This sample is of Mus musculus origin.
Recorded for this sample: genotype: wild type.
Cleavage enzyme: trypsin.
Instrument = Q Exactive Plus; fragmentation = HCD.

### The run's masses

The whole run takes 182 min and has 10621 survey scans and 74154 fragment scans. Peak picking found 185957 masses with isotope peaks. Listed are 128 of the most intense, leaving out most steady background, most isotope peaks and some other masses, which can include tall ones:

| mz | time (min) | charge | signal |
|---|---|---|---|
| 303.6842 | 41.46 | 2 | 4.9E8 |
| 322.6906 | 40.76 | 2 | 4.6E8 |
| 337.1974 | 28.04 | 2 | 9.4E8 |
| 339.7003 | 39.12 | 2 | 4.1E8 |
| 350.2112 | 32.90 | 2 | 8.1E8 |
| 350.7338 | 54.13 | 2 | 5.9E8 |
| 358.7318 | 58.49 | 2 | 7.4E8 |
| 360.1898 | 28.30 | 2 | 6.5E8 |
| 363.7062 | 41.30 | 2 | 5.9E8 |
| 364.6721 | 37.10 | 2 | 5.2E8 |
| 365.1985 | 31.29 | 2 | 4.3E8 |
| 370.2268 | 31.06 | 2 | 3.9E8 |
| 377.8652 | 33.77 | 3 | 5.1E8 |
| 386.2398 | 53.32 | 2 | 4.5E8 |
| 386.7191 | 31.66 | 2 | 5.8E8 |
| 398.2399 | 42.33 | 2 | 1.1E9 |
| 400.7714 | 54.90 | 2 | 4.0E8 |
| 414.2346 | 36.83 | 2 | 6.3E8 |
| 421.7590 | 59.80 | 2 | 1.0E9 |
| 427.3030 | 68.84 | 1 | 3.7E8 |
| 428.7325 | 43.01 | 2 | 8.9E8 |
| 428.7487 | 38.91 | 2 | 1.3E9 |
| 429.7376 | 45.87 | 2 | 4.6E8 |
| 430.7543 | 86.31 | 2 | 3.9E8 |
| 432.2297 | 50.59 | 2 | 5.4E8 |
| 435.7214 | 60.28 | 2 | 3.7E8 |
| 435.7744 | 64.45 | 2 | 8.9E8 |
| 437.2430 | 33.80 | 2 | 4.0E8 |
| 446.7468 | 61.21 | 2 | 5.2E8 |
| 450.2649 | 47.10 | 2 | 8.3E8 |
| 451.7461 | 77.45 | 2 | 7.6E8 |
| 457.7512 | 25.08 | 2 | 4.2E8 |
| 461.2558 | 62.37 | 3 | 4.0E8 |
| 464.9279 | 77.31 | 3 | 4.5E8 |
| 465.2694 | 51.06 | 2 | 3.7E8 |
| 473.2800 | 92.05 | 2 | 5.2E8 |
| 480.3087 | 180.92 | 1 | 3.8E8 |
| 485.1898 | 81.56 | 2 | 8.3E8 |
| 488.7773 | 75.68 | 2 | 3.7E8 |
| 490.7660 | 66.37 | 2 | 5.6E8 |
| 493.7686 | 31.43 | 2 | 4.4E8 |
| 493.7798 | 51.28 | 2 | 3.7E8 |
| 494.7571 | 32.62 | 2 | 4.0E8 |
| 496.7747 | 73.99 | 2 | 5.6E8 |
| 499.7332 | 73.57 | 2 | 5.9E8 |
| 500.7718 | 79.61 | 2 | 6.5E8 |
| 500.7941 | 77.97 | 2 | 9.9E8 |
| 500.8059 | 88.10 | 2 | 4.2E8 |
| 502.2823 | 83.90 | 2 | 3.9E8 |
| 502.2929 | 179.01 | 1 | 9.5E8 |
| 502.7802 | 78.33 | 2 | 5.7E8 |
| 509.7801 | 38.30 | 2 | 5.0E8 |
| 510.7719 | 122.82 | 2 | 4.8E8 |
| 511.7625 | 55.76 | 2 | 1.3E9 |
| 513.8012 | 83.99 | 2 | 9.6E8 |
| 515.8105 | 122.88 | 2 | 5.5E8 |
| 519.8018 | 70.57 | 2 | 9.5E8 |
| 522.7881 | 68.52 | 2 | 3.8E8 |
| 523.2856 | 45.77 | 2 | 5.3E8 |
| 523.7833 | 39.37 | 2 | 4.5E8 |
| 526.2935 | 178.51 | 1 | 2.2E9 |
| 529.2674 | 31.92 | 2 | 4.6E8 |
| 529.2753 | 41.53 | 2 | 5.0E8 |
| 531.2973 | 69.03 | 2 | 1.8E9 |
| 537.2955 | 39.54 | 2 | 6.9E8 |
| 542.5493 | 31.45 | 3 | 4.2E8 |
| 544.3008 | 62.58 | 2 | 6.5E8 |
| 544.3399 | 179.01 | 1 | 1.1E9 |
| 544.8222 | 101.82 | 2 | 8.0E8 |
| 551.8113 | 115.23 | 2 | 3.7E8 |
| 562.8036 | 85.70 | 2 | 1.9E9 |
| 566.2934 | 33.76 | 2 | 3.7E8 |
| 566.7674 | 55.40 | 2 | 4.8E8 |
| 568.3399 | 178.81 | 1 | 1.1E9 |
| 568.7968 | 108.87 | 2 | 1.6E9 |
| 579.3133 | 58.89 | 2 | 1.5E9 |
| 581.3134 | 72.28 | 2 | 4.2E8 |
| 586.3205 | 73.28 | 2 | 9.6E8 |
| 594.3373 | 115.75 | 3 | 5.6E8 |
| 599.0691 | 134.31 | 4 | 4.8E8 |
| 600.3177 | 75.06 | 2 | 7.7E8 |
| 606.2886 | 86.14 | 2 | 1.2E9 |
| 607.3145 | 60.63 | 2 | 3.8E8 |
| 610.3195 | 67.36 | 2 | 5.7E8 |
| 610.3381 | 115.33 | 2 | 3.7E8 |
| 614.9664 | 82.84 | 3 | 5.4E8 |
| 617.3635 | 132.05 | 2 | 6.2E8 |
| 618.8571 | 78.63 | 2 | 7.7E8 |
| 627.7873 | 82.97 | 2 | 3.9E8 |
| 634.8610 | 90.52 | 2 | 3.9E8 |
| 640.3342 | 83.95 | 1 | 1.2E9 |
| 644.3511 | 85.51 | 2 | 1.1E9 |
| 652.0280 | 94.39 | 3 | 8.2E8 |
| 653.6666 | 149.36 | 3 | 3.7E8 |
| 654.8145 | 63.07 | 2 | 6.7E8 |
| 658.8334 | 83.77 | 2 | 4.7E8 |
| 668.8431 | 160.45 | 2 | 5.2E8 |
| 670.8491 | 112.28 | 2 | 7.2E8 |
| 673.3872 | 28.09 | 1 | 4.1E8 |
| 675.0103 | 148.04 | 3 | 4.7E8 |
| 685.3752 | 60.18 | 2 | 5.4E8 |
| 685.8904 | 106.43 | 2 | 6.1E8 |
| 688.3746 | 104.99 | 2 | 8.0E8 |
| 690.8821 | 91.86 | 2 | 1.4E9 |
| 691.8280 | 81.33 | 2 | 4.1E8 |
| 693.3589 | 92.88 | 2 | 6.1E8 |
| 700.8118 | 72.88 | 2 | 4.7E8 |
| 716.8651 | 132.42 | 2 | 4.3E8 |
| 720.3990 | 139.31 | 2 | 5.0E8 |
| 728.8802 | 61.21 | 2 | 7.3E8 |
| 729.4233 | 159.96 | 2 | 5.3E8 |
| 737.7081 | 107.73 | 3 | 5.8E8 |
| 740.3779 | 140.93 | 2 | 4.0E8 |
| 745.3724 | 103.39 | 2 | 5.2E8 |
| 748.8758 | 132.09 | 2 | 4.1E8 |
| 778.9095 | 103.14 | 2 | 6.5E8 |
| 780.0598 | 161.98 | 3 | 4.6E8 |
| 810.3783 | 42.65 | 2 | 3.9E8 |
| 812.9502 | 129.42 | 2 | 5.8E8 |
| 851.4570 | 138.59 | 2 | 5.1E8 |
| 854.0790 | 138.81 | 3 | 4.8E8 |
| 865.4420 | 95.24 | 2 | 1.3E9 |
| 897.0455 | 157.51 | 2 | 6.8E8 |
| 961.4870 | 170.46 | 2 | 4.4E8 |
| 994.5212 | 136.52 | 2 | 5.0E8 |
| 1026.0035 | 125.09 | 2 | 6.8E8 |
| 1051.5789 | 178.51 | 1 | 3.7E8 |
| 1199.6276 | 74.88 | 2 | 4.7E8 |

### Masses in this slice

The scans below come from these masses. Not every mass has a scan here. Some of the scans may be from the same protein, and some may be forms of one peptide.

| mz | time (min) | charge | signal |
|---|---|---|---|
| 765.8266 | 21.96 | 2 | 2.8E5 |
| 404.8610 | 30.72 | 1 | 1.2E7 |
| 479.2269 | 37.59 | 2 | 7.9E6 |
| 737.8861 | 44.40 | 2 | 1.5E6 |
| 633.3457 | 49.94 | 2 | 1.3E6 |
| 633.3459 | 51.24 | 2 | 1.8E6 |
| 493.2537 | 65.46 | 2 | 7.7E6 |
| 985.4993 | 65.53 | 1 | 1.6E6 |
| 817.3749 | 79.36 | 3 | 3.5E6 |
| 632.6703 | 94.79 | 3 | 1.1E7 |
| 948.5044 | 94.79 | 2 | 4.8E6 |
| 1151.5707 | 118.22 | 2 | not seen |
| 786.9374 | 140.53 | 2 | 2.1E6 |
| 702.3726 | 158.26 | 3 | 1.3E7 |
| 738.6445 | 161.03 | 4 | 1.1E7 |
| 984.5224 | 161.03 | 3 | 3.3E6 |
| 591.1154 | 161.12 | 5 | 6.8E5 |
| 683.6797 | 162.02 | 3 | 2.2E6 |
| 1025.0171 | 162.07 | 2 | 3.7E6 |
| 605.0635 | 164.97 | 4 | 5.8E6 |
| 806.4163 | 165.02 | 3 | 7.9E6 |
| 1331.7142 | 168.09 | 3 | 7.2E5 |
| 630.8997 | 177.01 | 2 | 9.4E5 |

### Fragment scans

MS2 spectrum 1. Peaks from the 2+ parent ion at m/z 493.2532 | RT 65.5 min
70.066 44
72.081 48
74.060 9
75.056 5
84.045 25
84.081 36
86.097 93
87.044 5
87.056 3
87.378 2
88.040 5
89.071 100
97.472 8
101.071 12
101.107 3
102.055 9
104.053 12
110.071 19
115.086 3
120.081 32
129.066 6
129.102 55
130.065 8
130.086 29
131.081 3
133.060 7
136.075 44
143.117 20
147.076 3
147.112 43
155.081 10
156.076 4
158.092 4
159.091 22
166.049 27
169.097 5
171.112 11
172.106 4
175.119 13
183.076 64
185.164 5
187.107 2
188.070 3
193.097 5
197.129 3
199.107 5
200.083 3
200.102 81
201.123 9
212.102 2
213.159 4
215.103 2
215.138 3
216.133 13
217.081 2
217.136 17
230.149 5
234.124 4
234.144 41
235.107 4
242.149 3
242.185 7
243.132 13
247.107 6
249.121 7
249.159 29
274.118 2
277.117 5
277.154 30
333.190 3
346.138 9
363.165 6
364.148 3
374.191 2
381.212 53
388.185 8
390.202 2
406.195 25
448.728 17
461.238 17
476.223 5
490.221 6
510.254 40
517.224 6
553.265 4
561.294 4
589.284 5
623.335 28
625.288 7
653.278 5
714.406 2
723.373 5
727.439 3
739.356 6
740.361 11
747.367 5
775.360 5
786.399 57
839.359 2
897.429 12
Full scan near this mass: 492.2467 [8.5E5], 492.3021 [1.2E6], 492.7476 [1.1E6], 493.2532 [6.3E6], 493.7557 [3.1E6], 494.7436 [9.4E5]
Fragment annotation: 84.05 -> E-H2O immonium | 84.08 -> K-NH3 immonium | 86.10 -> L/I immonium | 101.07 -> Q immonium | 101.11 -> K immonium | 102.06 -> E immonium | 120.08 -> F immonium | 129.10 -> y1-H2O | 130.09 -> y1-NH3 | 136.08 -> Y immonium | 147.11 -> y1 | 172.11 -> a2 | 183.08 -> b2-NH3 | 200.10 -> b2 | 215.14 -> internal IE-CO | 216.13 -> y2-H2O | 234.14 -> y2 | 235.11 -> internal FS | 243.13 -> internal IE | 249.12 -> internal EF-CO | 249.16 -> internal YI-CO | 277.12 -> internal EF | 277.15 -> internal YI | 346.14 -> b3-NH3 | 363.17 -> b3 | 364.15 -> internal EFS | 381.21 -> y3 | 388.19 -> internal YIE-H2O | 390.20 -> internal IEF | 406.20 -> internal YIE | 448.73 -> y7-H2O²⁺ | 510.25 -> y4 | 553.27 -> internal YIEF | 623.34 -> y5 | 786.40 -> y6 | 897.43 -> y7-NH3
Peptide: AQYIEFSK, probability 99%
Source protein: Glutamate receptor ionotropic, NMDA 1 (Grin1, P35438)

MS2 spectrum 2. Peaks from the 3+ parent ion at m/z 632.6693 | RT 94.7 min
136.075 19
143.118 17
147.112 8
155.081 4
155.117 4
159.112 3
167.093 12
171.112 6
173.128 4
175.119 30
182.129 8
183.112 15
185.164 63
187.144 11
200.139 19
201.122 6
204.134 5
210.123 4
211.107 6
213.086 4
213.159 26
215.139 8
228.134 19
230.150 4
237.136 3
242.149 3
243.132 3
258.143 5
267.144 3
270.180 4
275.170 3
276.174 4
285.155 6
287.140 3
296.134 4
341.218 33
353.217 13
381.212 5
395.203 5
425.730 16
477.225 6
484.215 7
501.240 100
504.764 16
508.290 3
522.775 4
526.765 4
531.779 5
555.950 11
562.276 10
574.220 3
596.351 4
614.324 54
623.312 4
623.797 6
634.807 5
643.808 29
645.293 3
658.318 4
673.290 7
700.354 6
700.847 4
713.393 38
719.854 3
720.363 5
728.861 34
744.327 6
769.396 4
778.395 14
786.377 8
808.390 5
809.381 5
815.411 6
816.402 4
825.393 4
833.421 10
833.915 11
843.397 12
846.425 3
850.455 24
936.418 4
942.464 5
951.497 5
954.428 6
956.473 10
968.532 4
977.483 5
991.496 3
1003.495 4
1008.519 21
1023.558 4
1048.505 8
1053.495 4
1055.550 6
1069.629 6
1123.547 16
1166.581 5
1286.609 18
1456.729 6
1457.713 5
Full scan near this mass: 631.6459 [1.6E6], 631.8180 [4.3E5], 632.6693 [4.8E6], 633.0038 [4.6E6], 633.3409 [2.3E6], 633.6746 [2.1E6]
Fragment annotation: 136.08 -> Y immonium | 143.12 -> internal GI-CO | 171.11 -> internal GI | 175.12 -> y1 | 185.16 -> a2 | 200.14 -> internal VQ-CO | 213.16 -> b2 | 228.13 -> internal VQ | 237.14 -> internal HV | 270.18 -> internal VGI | 285.16 -> internal QVG | 296.13 -> internal GTH | 341.22 -> b3 | 395.20 -> internal GTHV | 425.73 -> y7²⁺ | 484.22 -> y4-NH3 | 501.24 -> y4 | 504.76 -> y9²⁺ | 562.28 -> y10²⁺ | 614.32 -> y5 | 634.81 -> y11-H2O²⁺ | 643.81 -> y11²⁺ | 700.35 -> y12²⁺ | 713.39 -> y6 | 719.85 -> y13-H2O²⁺ | 728.86 -> y13²⁺ | 769.40 -> y14-H2O²⁺ | 778.40 -> y14²⁺ | 833.42 -> y7-NH3 | 833.92 -> y15-NH3²⁺ | 850.46 -> y7 | 951.50 -> y8 | 991.50 -> y9-NH3 | 1008.52 -> y9 | 1123.55 -> y10 | 1166.58 -> b11-NH3 | 1286.61 -> y11
Peptide: LVQVGIYN[Deamidated]GTHVIPNDR, probability 99%
Source protein: Glutamate receptor ionotropic, NMDA 1 (Grin1, P35438)

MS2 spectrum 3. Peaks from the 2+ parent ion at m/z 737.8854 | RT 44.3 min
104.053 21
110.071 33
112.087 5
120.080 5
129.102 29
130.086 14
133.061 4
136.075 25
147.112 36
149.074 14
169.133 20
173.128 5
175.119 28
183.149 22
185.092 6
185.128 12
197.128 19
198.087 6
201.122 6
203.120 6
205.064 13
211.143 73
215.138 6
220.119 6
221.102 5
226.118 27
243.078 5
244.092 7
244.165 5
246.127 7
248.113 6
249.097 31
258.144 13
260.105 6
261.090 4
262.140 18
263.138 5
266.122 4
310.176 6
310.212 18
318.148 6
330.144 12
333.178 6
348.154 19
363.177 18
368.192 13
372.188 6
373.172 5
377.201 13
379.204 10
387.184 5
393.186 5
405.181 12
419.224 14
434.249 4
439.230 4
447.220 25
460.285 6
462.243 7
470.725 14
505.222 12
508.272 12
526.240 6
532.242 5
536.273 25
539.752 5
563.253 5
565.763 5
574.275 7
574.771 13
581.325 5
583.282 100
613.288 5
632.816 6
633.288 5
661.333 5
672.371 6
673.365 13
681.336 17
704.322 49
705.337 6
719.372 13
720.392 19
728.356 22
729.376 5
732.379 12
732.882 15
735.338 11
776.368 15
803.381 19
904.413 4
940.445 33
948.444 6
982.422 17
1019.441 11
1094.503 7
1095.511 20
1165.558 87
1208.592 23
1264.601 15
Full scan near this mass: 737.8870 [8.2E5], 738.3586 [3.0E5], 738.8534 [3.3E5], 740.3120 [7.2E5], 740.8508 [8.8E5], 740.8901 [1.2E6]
Fragment annotation: 110.07 -> H immonium | 129.10 -> y1-H2O | 130.09 -> y1-NH3 | 147.11 -> y1 | 169.13 -> internal PV-CO | 183.15 -> a2 | 197.13 -> internal PV | 211.14 -> b2 | 226.12 -> internal PQ | 244.09 -> internal QD | 262.14 -> y2 | 266.12 -> internal QH | 310.21 -> b3 | 363.18 -> internal PQH | 372.19 -> y3-H2O | 373.17 -> y3-NH3 | 393.19 -> y7-H2O²⁺ | 462.24 -> internal VPQH | 470.73 -> y8²⁺ | 505.22 -> y4 | 526.24 -> y9-NH3²⁺ | 574.28 -> y10-H2O²⁺ | 574.77 -> y10-NH3²⁺ | 583.28 -> y10²⁺ | 632.82 -> y11²⁺ | 633.29 -> y5 | 672.37 -> b6 | 681.34 -> y12²⁺ | 704.32 -> y6 | 729.38 -> precursor-NH3²⁺ | 803.38 -> y7 | 940.45 -> y8 | 1165.56 -> y10
Peptide: IPVPQHVAQDQDK, probability 99%
Source protein: Probable leucine--tRNA ligase, mitochondrial (Lars2, Q8VDC0)

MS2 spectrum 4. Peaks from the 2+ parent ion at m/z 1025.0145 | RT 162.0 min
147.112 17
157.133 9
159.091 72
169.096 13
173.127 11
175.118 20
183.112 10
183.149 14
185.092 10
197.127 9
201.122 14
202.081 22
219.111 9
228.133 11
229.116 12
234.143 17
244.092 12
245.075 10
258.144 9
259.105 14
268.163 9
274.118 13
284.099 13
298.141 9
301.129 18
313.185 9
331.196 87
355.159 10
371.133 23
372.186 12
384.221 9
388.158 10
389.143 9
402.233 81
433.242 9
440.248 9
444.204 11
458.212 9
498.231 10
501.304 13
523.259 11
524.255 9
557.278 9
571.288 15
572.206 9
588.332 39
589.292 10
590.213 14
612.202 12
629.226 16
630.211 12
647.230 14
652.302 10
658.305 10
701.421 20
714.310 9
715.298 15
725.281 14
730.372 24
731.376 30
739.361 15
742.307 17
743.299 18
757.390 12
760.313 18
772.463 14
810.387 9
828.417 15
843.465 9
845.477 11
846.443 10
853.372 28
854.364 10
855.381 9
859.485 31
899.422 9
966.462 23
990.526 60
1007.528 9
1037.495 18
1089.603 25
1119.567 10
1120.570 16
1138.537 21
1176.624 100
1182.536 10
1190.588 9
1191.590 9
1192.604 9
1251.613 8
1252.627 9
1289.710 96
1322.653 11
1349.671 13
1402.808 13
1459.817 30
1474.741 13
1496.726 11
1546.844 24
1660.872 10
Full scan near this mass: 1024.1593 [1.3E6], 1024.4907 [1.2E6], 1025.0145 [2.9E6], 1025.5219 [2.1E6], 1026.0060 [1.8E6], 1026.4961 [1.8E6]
Fragment annotation: 147.11 -> y1 | 159.09 -> W immonium | 169.10 -> internal AP | 173.13 -> internal IS-CO | 183.11 -> internal IS-H2O | 185.09 -> internal PS | 201.12 -> internal IS | 202.08 -> internal NS | 234.14 -> y2 | 258.14 -> internal SGI | 259.11 -> internal NSG | 268.16 -> internal VAP | 274.12 -> internal SW | 301.13 -> internal WN | 313.19 -> y3-H2O | 331.20 -> y3 | 371.13 -> b3-H2O | 372.19 -> internal NSGI | 384.22 -> y4-H2O | 388.16 -> internal SWN | 389.14 -> b3 | 402.23 -> y4 | 501.30 -> y5 | 572.21 -> b5-H2O | 588.33 -> y6 | 590.21 -> b5 | 629.23 -> b6-H2O | 630.21 -> b6-NH3 | 647.23 -> b6 | 701.42 -> y7 | 742.31 -> b7-H2O | 743.30 -> b7-NH3 | 760.31 -> b7 | 772.46 -> y8 | 859.49 -> y9 | 990.53 -> y10 | 1089.60 -> y11 | 1176.62 -> y12 | 1289.71 -> y13 | 1402.81 -> y14 | 1459.82 -> y15 | 1546.84 -> y16 | 1660.87 -> y17
Peptide: DSWNSGIISVMSALSVAPSK, probability 90%
Source protein: MICOS complex subunit MIC13 (Micos13, Q8R404)

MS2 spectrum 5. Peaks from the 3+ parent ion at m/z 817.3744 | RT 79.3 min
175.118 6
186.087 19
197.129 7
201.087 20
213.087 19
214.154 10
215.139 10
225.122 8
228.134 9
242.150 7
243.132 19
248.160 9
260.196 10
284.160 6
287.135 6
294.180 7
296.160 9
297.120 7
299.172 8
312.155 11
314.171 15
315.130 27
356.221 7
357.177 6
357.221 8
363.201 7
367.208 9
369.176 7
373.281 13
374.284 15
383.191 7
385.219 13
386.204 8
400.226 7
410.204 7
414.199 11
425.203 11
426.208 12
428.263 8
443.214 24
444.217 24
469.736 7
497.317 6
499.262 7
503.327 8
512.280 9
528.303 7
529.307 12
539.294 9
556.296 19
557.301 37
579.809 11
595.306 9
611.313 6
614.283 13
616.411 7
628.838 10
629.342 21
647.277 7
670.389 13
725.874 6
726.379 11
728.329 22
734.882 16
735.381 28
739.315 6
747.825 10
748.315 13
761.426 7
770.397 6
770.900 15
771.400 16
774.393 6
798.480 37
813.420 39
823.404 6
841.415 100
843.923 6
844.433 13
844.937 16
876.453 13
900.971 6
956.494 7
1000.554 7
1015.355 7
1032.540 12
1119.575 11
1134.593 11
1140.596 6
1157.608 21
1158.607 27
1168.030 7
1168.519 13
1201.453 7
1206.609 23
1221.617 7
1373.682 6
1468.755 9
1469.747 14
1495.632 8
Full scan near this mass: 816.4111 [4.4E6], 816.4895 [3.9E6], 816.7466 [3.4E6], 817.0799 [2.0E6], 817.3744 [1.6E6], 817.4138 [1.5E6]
Fragment annotation: 213.09 -> y2-NH3 | 367.21 -> b3-NH3 | 469.74 -> b9²⁺ | 499.26 -> b4 | 611.31 -> b12²⁺ | 614.28 -> b5 | 728.33 -> b7 | 747.83 -> y14-H2O²⁺ | 748.32 -> y14-NH3²⁺ | 813.42 -> a8 | 823.40 -> b8-H2O | 841.42 -> b8 | 1134.59 -> b11 | 1168.03 -> b22²⁺ | 1221.62 -> b12 | 1495.63 -> y14-NH3
Peptide: RLNDN[Deamidated]GGLPPVSVDTEESHDSNP, probability 75% or RLN[Deamidated]DNGGLPPVSVDTEESHDSNP, probability 5%
Too few site-determining ions to place the modification firmly.
Source protein: Neuronal-specific septin-3 (Septin3, Q9Z1S5)

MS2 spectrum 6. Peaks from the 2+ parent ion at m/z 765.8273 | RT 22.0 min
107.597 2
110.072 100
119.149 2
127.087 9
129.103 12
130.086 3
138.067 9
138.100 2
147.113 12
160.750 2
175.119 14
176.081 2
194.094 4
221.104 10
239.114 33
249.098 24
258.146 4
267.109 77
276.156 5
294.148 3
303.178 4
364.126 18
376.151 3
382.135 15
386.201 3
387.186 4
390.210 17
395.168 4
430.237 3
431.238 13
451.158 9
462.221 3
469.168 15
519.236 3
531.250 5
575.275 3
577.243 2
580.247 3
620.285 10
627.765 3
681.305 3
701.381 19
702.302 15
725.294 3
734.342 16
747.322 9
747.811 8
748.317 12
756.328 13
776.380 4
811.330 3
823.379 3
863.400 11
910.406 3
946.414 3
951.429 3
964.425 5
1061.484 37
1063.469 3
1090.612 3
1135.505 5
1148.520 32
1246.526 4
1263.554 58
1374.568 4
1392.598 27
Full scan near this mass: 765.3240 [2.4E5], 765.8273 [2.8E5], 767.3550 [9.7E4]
Fragment annotation: 110.07 -> H immonium | 175.12 -> y1 | 239.11 -> a2 | 249.10 -> b2-H2O | 267.11 -> b2 | 303.18 -> y3 | 364.13 -> b3-H2O | 382.14 -> b3 | 431.24 -> y4 | 451.16 -> b4-H2O | 469.17 -> b4 | 531.25 -> y10²⁺ | 734.34 -> y7 | 756.33 -> precursor-H2O²⁺ | 863.40 -> y8 | 946.41 -> y9-H2O | 964.43 -> y9 | 1061.48 -> y10 | 1148.52 -> y11 | 1246.53 -> y12-NH3 | 1263.55 -> y12 | 1374.57 -> y13-H2O | 1392.60 -> y13
Peptide: HEDSPTESSEQGAR selected as M+1, probability 99%
Source protein: Apoptosis-stimulating of p53 protein 1 (Ppp1r13b, Q62415)

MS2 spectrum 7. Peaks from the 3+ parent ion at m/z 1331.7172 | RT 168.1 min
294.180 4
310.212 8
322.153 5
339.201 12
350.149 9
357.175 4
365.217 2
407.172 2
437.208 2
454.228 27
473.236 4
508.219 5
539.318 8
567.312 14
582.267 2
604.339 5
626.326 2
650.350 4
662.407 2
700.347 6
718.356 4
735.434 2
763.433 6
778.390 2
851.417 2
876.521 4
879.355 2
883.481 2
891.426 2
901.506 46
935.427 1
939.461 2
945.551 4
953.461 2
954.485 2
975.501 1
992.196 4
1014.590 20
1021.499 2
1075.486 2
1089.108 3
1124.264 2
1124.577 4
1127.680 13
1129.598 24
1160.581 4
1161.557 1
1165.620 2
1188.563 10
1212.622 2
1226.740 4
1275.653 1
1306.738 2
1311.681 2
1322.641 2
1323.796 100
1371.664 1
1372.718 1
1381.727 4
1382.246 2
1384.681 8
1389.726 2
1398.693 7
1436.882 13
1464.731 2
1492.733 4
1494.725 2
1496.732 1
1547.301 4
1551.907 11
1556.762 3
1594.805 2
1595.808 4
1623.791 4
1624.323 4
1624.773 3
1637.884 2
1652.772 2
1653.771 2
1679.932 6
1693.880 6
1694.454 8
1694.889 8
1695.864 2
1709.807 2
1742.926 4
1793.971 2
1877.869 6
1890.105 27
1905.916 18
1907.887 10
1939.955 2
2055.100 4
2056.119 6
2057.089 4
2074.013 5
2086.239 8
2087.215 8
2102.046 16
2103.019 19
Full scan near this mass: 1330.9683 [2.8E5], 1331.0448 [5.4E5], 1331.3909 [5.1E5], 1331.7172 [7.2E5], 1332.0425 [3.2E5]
Fragment annotation: 294.18 -> internal PVP | 310.21 -> internal PIV | 322.15 -> a2 | 339.20 -> internal PLQ | 350.15 -> b2 | 357.18 -> internal LQD | 407.17 -> b3 | 454.23 -> internal PLQD | 508.22 -> b4 | 567.31 -> internal PLQDL | 582.27 -> internal PAC[Carbamidomethyl]GPV | 604.34 -> y6 | 650.35 -> internal PVPLQD | 662.41 -> y13²⁺ | 700.35 -> b6-H2O | 718.36 -> b6 | 901.51 -> y9 | 945.55 -> y18²⁺ | 953.46 -> b17²⁺ | 1014.59 -> y10 | 1127.68 -> y11 | 1226.74 -> y12 | 1323.80 -> y13 | 1436.88 -> y14 | 1492.73 -> b13 | 1551.91 -> y15 | 1624.77 -> a14 | 1637.88 -> b30²⁺ | 1652.77 -> b14 | 1653.77 -> b14 iso1 | 1709.81 -> b15 | 1890.11 -> y18 | 1905.92 -> b17 | 2086.24 -> y20 | 2102.05 -> b19
Peptide: YWGTPIPIVHC[Carbamidomethyl]PAC[Carbamidomethyl]GPVPVPLQDLPVILPSIASLTGR selected as M+2, probability 99%
Source protein: Probable leucine--tRNA ligase, mitochondrial (Lars2, Q8VDC0)

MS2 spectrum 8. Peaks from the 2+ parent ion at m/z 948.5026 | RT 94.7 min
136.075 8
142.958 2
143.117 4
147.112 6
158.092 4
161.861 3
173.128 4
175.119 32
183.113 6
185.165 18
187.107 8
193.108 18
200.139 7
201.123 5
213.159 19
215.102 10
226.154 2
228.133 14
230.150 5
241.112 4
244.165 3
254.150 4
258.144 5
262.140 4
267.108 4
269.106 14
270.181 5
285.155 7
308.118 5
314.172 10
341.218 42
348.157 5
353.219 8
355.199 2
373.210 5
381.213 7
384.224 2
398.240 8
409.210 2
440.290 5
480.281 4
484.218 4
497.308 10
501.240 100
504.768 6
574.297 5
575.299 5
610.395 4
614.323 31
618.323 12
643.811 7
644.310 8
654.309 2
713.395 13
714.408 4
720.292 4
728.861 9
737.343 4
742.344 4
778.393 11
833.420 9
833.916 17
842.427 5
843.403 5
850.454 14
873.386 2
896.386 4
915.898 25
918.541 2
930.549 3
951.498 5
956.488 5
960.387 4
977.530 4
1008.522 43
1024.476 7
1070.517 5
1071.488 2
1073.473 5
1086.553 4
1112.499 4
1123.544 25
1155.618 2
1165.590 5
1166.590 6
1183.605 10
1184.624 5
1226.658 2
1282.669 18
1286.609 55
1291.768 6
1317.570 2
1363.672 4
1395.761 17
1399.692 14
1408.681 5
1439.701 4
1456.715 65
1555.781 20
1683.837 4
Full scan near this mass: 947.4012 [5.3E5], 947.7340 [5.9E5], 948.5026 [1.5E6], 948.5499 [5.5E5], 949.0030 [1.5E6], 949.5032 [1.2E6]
Same neutral mass as scan 2, at another charge and at about the same time. The peaks in common include scan 2's y8, y9, y9²⁺, y10, y11, y11²⁺, y13²⁺ and y14²⁺.
Fragment annotation: 136.08 -> Y immonium | 158.09 -> y1-NH3 | 175.12 -> y1 | 185.17 -> a2 | 200.14 -> internal VQ-CO | 213.16 -> b2 | 228.13 -> internal VQ | 270.18 -> internal VGI | 285.16 -> internal QVG | 341.22 -> b3 | 384.22 -> internal VQVG | 398.24 -> internal QVGI | 440.29 -> b4 | 480.28 -> b5-NH3 | 484.22 -> y4-NH3 | 497.31 -> b5 | 501.24 -> y4 | 504.77 -> y9²⁺ | 610.40 -> b6 | 614.32 -> y5 | 643.81 -> y11²⁺ | 644.31 -> y11²⁺ iso1 | 713.40 -> y6 | 728.86 -> y13²⁺ | 778.39 -> y14²⁺ | 833.42 -> y7-NH3 | 833.92 -> y15-NH3²⁺ | 842.43 -> y15²⁺ | 850.45 -> y7 | 951.50 -> y8 | 1008.52 -> y9 | 1123.54 -> y10 | 1155.62 -> a11 | 1165.59 -> b11-H2O | 1166.59 -> b11-NH3 | 1183.61 -> b11 | 1282.67 -> b12 | 1286.61 -> y11 | 1395.76 -> b13 | 1399.69 -> y12 | 1439.70 -> y13-NH3 | 1456.72 -> y13 | 1555.78 -> y14 | 1683.84 -> y15
Peptide: LVQVGIYN[Deamidated]GTHVIPNDR, probability 99%
Source protein: Glutamate receptor ionotropic, NMDA 1 (Grin1, P35438)

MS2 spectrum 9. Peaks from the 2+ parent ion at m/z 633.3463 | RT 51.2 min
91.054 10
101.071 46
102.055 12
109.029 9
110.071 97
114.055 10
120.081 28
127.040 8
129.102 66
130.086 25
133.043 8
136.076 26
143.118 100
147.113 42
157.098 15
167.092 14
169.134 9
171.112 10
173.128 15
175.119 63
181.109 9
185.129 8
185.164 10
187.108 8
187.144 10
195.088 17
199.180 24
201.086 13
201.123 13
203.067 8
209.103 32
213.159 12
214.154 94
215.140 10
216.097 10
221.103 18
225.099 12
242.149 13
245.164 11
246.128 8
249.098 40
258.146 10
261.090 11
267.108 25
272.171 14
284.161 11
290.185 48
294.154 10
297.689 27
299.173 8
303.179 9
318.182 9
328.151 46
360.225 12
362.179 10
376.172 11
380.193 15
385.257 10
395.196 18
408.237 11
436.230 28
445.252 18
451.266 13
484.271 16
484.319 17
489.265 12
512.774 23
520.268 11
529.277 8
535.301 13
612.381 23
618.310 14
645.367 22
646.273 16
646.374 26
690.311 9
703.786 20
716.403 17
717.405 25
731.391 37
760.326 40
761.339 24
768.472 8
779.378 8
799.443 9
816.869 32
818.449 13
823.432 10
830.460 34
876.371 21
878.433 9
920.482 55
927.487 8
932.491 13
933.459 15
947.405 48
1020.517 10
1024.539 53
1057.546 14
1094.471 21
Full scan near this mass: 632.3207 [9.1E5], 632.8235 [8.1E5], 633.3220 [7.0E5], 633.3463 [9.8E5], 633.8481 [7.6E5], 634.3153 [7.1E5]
Fragment annotation: 101.07 -> a1 | 102.06 -> E immonium | 110.07 -> H immonium | 129.10 -> y1-H2O | 130.09 -> y1-NH3 | 147.11 -> y1 | 214.15 -> a2 | 242.15 -> b2 | 294.15 -> internal GHV | 299.17 -> b3 | 360.23 -> y4 | 408.24 -> a4 | 436.23 -> b4 | 489.27 -> y5 | 512.77 -> y10²⁺ | 535.30 -> b5 | 618.31 -> y6 | 731.39 -> y7 | 830.46 -> y8 | 1020.52 -> b10 | 1024.54 -> y10
Peptide: [Carbamidomethyl]-AIGHVIEEGGVK, probability 60%
Source protein: Neuronal-specific septin-3 (Septin3, Q9Z1S5), if the peptide is right

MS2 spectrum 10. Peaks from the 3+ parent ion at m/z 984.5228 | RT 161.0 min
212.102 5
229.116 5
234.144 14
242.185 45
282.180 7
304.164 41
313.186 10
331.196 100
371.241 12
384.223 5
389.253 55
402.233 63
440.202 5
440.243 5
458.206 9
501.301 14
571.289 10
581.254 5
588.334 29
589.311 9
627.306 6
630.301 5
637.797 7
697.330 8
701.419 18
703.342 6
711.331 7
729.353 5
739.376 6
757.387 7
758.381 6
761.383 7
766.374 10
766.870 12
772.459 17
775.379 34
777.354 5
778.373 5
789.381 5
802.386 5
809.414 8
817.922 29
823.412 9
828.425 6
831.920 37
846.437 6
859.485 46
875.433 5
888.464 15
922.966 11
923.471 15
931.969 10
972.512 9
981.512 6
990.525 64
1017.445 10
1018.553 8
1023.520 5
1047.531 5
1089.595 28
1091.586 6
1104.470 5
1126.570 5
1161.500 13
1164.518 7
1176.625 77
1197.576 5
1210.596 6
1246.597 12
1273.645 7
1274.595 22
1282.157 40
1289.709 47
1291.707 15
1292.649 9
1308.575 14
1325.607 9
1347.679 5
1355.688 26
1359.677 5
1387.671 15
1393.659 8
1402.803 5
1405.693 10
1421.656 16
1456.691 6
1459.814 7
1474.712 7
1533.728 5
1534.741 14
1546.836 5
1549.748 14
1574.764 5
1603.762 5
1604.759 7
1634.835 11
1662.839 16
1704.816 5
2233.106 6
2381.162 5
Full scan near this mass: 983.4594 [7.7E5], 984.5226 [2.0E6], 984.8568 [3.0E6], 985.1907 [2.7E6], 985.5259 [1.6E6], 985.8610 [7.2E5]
Against scan 4, the neutral mass is about 902.53 Da heavier. The peaks in common include scan 4's y9, y10, y11, y12, y13, y14, y15 and y16. Moved by the same mass: that scan's b6 to 1549.75 (b13 here), b7 to 1662.84 (b14 here).
Fragment annotation: 212.10 -> internal PN | 234.14 -> y2 | 242.19 -> b2 | 313.19 -> y3-H2O | 331.20 -> y3 | 371.24 -> b3-H2O | 384.22 -> y4-H2O | 389.25 -> b3 | 402.23 -> y4 | 501.30 -> y5 | 588.33 -> y6 | 630.30 -> internal PNFRD | 701.42 -> y7 | 766.37 -> b13-H2O²⁺ | 766.87 -> b13-NH3²⁺ | 772.46 -> y8 | 775.38 -> b13²⁺ | 823.41 -> b14-NH3²⁺ | 831.92 -> b14²⁺ | 859.49 -> y9 | 888.46 -> b15²⁺ | 922.97 -> b16-H2O²⁺ | 923.47 -> b16-NH3²⁺ | 931.97 -> b16²⁺ | 972.51 -> y10-H2O | 981.51 -> b17²⁺ | 990.53 -> y10 | 1089.60 -> y11 | 1176.63 -> y12 | 1273.65 -> b10-H2O | 1282.16 -> y24²⁺ | 1289.71 -> y13 | 1355.69 -> y25²⁺ | 1402.80 -> y14 | 1405.69 -> b11 | 1459.81 -> y15 | 1474.71 -> b12-H2O | 1546.84 -> y16 | 1549.75 -> b13 | 1634.84 -> a14 | 1662.84 -> b14 | 2233.11 -> b20-H2O
Peptide: IKFPNFRDSWNSGIISVMSALSVAPSK, probability 99%
Source protein: MICOS complex subunit MIC13 (Micos13, Q8R404)

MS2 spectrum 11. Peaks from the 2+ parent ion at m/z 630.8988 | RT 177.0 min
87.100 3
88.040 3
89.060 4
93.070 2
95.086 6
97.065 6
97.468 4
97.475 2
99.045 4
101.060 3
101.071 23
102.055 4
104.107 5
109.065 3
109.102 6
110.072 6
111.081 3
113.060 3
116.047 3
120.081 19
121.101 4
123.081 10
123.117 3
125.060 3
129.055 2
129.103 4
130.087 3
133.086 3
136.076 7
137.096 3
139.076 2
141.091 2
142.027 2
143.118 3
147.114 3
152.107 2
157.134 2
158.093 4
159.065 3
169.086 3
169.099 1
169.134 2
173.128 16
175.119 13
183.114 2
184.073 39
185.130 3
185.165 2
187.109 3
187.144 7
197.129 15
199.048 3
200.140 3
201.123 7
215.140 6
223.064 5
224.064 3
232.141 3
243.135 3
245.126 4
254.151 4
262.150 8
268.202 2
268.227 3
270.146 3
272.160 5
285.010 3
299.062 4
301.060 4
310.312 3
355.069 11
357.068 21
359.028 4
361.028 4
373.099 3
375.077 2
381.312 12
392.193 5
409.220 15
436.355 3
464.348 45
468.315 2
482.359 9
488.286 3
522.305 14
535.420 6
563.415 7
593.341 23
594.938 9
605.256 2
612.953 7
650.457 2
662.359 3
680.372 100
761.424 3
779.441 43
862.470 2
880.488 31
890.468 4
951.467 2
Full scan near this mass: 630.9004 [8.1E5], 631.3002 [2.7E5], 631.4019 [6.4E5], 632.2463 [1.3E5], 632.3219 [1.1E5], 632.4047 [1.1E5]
Fragment annotation: 120.08 -> F immonium | 157.13 -> internal AL-CO | 158.09 -> y1-NH3 | 169.10 -> internal VS-H2O | 173.13 -> internal TV-CO | 175.12 -> y1 | 183.11 -> internal TV-H2O | 185.13 -> internal AL | 187.11 -> internal VS | 187.14 -> internal LT-CO | 197.13 -> internal LT-H2O | 201.12 -> internal TV | 215.14 -> internal LT | 245.13 -> y2-NH3 | 254.15 -> internal SAL-H2O | 262.15 -> y2 | 268.23 -> b1 | 272.16 -> internal SAL | 381.31 -> b2 | 392.19 -> y3-NH3 | 409.22 -> y3 | 464.35 -> b3-H2O | 482.36 -> b3 | 488.29 -> y9-H2O²⁺ | 522.31 -> y4 | 563.42 -> b4-H2O | 593.34 -> y5 | 662.36 -> y6-H2O | 680.37 -> y6 | 761.42 -> y7-H2O | 779.44 -> y7 | 862.47 -> y8-H2O | 880.49 -> y8
Peptide: [Myristoyl]-GLTVSALFSR, probability 85%
Source protein: ADP-ribosylation factor 5 (Arf5, P84084)

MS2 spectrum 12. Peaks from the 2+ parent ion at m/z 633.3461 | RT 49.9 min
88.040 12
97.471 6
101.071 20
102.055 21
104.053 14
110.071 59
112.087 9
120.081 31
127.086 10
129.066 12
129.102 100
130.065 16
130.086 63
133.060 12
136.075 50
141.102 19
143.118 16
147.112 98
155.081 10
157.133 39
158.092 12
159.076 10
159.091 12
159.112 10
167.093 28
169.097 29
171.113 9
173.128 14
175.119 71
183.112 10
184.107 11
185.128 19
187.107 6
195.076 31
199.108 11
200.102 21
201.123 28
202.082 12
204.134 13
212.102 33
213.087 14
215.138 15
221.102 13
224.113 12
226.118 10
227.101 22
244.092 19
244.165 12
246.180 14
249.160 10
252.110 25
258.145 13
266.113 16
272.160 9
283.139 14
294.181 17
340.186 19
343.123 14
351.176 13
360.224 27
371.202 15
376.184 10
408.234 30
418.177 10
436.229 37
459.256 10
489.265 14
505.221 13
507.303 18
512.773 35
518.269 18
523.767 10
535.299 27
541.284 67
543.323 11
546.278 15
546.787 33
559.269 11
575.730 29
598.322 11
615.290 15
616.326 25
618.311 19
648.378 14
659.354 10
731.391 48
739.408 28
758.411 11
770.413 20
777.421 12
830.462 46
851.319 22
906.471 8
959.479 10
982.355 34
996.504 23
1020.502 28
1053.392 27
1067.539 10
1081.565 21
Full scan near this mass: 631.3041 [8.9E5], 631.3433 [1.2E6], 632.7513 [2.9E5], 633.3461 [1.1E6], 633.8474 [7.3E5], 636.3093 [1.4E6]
Fragment annotation: 102.06 -> E immonium | 110.07 -> H immonium | 129.10 -> y1-H2O | 130.09 -> y1-NH3 | 147.11 -> y1 | 157.13 -> a2 | 185.13 -> b2 | 244.09 -> internal EGG | 246.18 -> y2 | 351.18 -> internal GH[Carbamidomethyl]V | 360.22 -> y4 | 408.23 -> a4 | 436.23 -> b4 | 489.27 -> y5 | 507.30 -> a5 | 512.77 -> y9²⁺ | 535.30 -> b5 | 541.28 -> y10²⁺ | 618.31 -> y6 | 648.38 -> b6 | 731.39 -> y7 | 777.42 -> b7 | 830.46 -> y8 | 906.47 -> b8 | 1020.50 -> b10 | 1081.57 -> y10
Peptide: AIGH[Carbamidomethyl]VIEEGGVK, probability 90%
Source protein: Neuronal-specific septin-3 (Septin3, Q9Z1S5)

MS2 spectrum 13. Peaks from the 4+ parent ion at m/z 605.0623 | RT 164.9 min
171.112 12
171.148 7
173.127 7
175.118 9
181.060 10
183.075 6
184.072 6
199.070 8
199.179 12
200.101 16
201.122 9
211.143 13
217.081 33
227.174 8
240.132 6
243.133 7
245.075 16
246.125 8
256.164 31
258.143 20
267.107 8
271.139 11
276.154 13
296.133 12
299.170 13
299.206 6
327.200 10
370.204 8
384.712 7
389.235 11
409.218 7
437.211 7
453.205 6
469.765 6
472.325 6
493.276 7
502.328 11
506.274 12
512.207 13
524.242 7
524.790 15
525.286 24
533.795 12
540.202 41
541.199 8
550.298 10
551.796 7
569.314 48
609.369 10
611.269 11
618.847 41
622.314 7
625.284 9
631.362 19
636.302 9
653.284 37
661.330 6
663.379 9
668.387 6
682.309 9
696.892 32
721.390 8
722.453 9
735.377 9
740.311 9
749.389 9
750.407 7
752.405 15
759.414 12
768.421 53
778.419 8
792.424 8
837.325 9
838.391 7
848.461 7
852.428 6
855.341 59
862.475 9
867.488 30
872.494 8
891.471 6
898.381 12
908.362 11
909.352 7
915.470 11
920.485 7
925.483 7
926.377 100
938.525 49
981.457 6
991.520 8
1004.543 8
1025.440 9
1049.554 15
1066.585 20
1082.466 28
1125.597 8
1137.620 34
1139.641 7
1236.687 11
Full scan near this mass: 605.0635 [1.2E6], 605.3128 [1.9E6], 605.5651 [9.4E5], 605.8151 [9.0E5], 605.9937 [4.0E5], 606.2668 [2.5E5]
Fragment annotation: 171.11 -> internal AV | 173.13 -> internal IS-CO | 199.18 -> internal LL-CO | 200.10 -> internal AQ | 201.12 -> internal IS | 217.08 -> a2 | 227.17 -> internal LL | 243.13 -> internal EL | 245.08 -> b2 | 256.16 -> internal VGV | 258.14 -> y2-H2O | 267.11 -> internal HE | 271.14 -> internal AQA | 276.15 -> y2 | 296.13 -> internal SAH | 299.17 -> internal VAQ | 327.20 -> internal AVGV | 370.20 -> internal VAQA | 384.71 -> y6²⁺ | 389.24 -> y3 | 409.22 -> internal SAHI | 437.21 -> internal AVHE | 453.21 -> internal HISD | 469.77 -> y8²⁺ | 493.28 -> internal HELL | 512.21 -> a5 | 524.79 -> y9-H2O²⁺ | 525.29 -> y9-NH3²⁺ | 533.80 -> y9²⁺ | 540.20 -> b5 | 569.31 -> y10²⁺ | 618.85 -> y11²⁺ | 631.36 -> y5 | 653.28 -> b6 | 668.39 -> y12²⁺ | 696.89 -> y13²⁺ | 740.31 -> b7 | 750.41 -> y6-H2O | 768.42 -> y6 | 837.33 -> b8-H2O | 855.34 -> b8 | 867.49 -> y7 | 898.38 -> a9 | 908.36 -> b9-H2O | 909.35 -> b9-NH3 | 926.38 -> b9 | 938.53 -> y8 | 1025.44 -> b10 | 1049.55 -> y9-NH3 | 1066.59 -> y9 | 1082.47 -> b11 | 1137.62 -> y10 | 1236.69 -> y11
Peptide: N[Deamidated]ESAHISDAVGVVAQAVHELLEK, probability 98%
Source protein: Glutamate receptor ionotropic, NMDA 1 (Grin1, P35438)

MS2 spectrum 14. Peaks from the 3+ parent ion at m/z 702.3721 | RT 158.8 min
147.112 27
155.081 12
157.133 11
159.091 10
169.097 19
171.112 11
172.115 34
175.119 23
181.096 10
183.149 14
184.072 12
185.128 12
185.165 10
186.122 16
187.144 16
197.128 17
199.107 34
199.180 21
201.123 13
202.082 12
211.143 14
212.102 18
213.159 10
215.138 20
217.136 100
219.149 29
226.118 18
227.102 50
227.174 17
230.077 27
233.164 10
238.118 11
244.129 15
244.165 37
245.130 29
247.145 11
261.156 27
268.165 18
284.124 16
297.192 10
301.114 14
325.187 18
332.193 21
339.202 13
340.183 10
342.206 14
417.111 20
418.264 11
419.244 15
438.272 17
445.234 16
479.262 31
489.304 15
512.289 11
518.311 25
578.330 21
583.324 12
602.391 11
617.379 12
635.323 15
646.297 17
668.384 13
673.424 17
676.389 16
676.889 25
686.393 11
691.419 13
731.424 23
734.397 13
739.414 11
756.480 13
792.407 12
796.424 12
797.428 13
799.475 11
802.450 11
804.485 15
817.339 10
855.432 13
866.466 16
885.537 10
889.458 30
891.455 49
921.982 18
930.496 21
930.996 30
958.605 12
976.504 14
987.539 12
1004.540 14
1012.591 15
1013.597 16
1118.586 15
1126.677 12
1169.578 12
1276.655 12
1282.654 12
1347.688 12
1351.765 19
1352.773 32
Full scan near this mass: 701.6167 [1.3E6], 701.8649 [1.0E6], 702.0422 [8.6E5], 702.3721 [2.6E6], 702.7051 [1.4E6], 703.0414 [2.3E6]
Fragment annotation: 147.11 -> y1 | 217.14 -> a2 | 244.13 -> y2-NH3 | 245.13 -> b2 | 261.16 -> y2 | 332.19 -> y3 | 479.26 -> y4 | 578.33 -> y5 | 691.42 -> y6 | 804.49 -> y7 | 866.47 -> y15²⁺ | 921.98 -> y16-H2O²⁺ | 931.00 -> y16²⁺ | 987.54 -> y17²⁺
Peptide: MLQ[Deamidated]EDELRDAVLLVFANK, probability 75% or MLQEDELRDAVLLVFANK selected as M+1, probability 10%
Source protein: ADP-ribosylation factor 5 (Arf5, P84084)
Probably co-isolated: FVPFPAVASANIC[Carbamidomethyl]NVVLMR, 3+, precursor 702.37. Ions: 175.12 -> y1 | 247.15 -> b2 | 419.24 -> y3 | 518.31 -> y4 | 617.38 -> y5 | 731.42 -> y6 | 891.46 -> y7 | 1004.54 -> y8 | 1118.59 -> y9 | 1276.66 -> y11 | 1347.69 -> y12

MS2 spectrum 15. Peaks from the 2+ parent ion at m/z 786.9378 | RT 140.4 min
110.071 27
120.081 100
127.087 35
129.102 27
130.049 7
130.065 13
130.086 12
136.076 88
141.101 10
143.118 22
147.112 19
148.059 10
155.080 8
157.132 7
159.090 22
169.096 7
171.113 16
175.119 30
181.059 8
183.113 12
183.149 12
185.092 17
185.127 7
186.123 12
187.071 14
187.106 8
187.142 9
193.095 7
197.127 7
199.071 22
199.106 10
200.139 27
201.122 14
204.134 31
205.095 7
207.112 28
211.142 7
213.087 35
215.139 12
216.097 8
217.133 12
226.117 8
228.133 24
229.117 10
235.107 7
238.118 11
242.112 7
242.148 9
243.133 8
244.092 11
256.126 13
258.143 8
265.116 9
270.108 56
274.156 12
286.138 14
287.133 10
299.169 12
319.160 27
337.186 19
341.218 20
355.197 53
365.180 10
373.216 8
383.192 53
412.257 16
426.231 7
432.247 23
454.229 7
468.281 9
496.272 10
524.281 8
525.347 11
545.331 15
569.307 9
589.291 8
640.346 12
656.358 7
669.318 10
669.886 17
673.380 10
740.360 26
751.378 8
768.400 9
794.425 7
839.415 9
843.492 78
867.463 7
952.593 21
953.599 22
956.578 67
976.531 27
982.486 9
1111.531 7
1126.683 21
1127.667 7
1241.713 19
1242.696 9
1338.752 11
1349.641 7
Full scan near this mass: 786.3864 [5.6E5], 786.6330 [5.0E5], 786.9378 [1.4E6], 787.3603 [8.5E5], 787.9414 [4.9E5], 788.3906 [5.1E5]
Fragment annotation: 129.10 -> y1-H2O | 130.09 -> y1-NH3 | 136.08 -> Y immonium | 147.11 -> y1 | 186.12 -> y2-H2O | 187.11 -> y2-NH3 | 204.13 -> y2 | 207.11 -> a2 | 235.11 -> b2 | 270.11 -> internal PDG | 286.14 -> internal DGI | 299.17 -> internal GLQ | 319.16 -> y3 | 341.22 -> internal GIIG | 383.19 -> internal PDGI | 412.26 -> internal IGLQ | 432.25 -> y4 | 496.27 -> internal PDGII | 545.33 -> y5 | 656.36 -> y6-NH3 | 669.89 -> y13²⁺ | 673.38 -> y6 | 843.49 -> y8 | 956.58 -> y9 | 1126.68 -> y11 | 1241.71 -> y12 | 1338.75 -> y13
Peptide: YAPDGIIGLQLIN[Deamidated]GK, probability 99%
Source protein: Glutamate receptor ionotropic, NMDA 1 (Grin1, P35438)

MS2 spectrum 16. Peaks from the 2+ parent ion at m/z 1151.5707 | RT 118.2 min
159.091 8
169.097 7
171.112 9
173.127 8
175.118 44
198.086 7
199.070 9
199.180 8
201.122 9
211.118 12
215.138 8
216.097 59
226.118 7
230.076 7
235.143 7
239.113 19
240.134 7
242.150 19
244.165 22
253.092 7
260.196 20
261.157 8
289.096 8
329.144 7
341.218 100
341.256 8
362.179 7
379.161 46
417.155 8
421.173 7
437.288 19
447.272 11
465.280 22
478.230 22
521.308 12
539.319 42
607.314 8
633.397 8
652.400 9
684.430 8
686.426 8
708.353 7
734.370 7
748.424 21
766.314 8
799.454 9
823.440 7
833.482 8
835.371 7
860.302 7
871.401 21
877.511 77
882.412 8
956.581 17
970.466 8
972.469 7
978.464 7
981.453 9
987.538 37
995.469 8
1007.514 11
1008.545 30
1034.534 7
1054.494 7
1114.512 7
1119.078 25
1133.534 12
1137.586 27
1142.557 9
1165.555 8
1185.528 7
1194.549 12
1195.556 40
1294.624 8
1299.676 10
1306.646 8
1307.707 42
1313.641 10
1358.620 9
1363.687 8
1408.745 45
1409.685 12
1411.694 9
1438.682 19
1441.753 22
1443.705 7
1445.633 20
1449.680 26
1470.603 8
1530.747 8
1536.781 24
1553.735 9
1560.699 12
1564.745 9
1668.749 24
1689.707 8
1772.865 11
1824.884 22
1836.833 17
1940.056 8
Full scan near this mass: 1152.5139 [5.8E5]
Fragment annotation: 198.09 -> b2-H2O | 199.07 -> b2-NH3 | 216.10 -> b2 | 244.17 -> y2 | 341.22 -> y3 | 379.16 -> b3 | 417.16 -> internal C[Carbamidomethyl]QQ | 478.23 -> b4 | 521.31 -> y5-H2O | 539.32 -> y5 | 652.40 -> y6 | 766.31 -> b6 | 877.51 -> y8 | 1008.55 -> y9 | 1137.59 -> y10 | 1142.56 -> precursor-H2O²⁺ | 1307.71 -> y12 | 1408.75 -> y13 | 1536.78 -> y14 | 1824.88 -> y16
Peptide: SQYVC[Carbamidomethyl]QQTGLEMPQLPTPPK, probability 99%
Source protein: MICOS complex subunit MIC13 (Micos13, Q8R404)

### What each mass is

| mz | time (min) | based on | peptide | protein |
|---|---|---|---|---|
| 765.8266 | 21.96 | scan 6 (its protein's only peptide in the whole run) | HEDSPTESSEQGAR selected as M+1 | Ppp1r13b (rests on one peptide) |
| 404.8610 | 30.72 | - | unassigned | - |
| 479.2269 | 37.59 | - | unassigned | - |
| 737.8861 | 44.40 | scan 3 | IPVPQHVAQDQDK | Lars2 |
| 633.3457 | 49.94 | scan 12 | AIGH[Carbamidomethyl]VIEEGGVK | Septin3 |
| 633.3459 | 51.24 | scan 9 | [Carbamidomethyl]-AIGHVIEEGGVK (uncertain) | Septin3, if the peptide is right |
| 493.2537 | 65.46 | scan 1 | AQYIEFSK | Grin1 |
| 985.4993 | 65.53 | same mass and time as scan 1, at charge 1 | AQYIEFSK | Grin1 |
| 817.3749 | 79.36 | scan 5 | RLNDN[Deamidated]GGLPPVSVDTEESHDSNP (site uncertain) | Septin3 |
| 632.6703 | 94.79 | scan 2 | LVQVGIYN[Deamidated]GTHVIPNDR | Grin1 |
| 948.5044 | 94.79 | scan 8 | LVQVGIYN[Deamidated]GTHVIPNDR | Grin1 |
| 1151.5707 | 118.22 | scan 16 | SQYVC[Carbamidomethyl]QQTGLEMPQLPTPPK | Micos13 |
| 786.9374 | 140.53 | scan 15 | YAPDGIIGLQLIN[Deamidated]GK | Grin1 |
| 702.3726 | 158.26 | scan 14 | MLQ[Deamidated]EDELRDAVLLVFANK (modification uncertain) | Arf5 |
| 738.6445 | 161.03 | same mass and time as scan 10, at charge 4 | IKFPNFRDSWNSGIISVMSALSVAPSK | Micos13 |
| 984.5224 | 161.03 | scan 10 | IKFPNFRDSWNSGIISVMSALSVAPSK | Micos13 |
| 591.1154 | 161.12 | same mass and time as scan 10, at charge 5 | IKFPNFRDSWNSGIISVMSALSVAPSK | Micos13 |
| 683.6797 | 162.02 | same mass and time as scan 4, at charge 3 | DSWNSGIISVMSALSVAPSK | Micos13 |
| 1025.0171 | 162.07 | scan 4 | DSWNSGIISVMSALSVAPSK | Micos13 |
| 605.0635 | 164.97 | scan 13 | N[Deamidated]ESAHISDAVGVVAQAVHELLEK | Grin1 |
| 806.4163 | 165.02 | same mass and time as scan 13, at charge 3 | N[Deamidated]ESAHISDAVGVVAQAVHELLEK | Grin1 |
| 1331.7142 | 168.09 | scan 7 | YWGTPIPIVHC[Carbamidomethyl]PAC[Carbamidomethyl]GPVPVPLQDLPVILPSIASLTGR selected as M+2 | Lars2 |
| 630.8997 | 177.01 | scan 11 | [Myristoyl]-GLTVSALFSR | Arf5 |

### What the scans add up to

- Scans 1, 2, 8, 13 and 15: 4 peptides of Glutamate receptor ionotropic, NMDA 1 (Grin1, P35438). These scans cover residues 261-298, 361-377 and 524-531 of its 938 residues.
- Scans 3 and 7: 2 peptides of Probable leucine--tRNA ligase, mitochondrial (Lars2, Q8VDC0). These scans cover residues 453-489 and 852-864 of its 902 residues.
- Scans 4, 10 and 16: 3 peptides of MICOS complex subunit MIC13 (Micos13, Q8R404). These scans cover residues 56-102 of its 119 residues.
- Scans 5 and 12: 2 peptides of Neuronal-specific septin-3 (Septin3, Q9Z1S5). These scans cover residues 107-118 and 328-350 of its 350 residues. Scan 9 may belong here too.
- Scans 11 and 14: 2 peptides of ADP-ribosylation factor 5 (Arf5, P84084). These scans cover residues 2-11 and 110-127 of its 180 residues.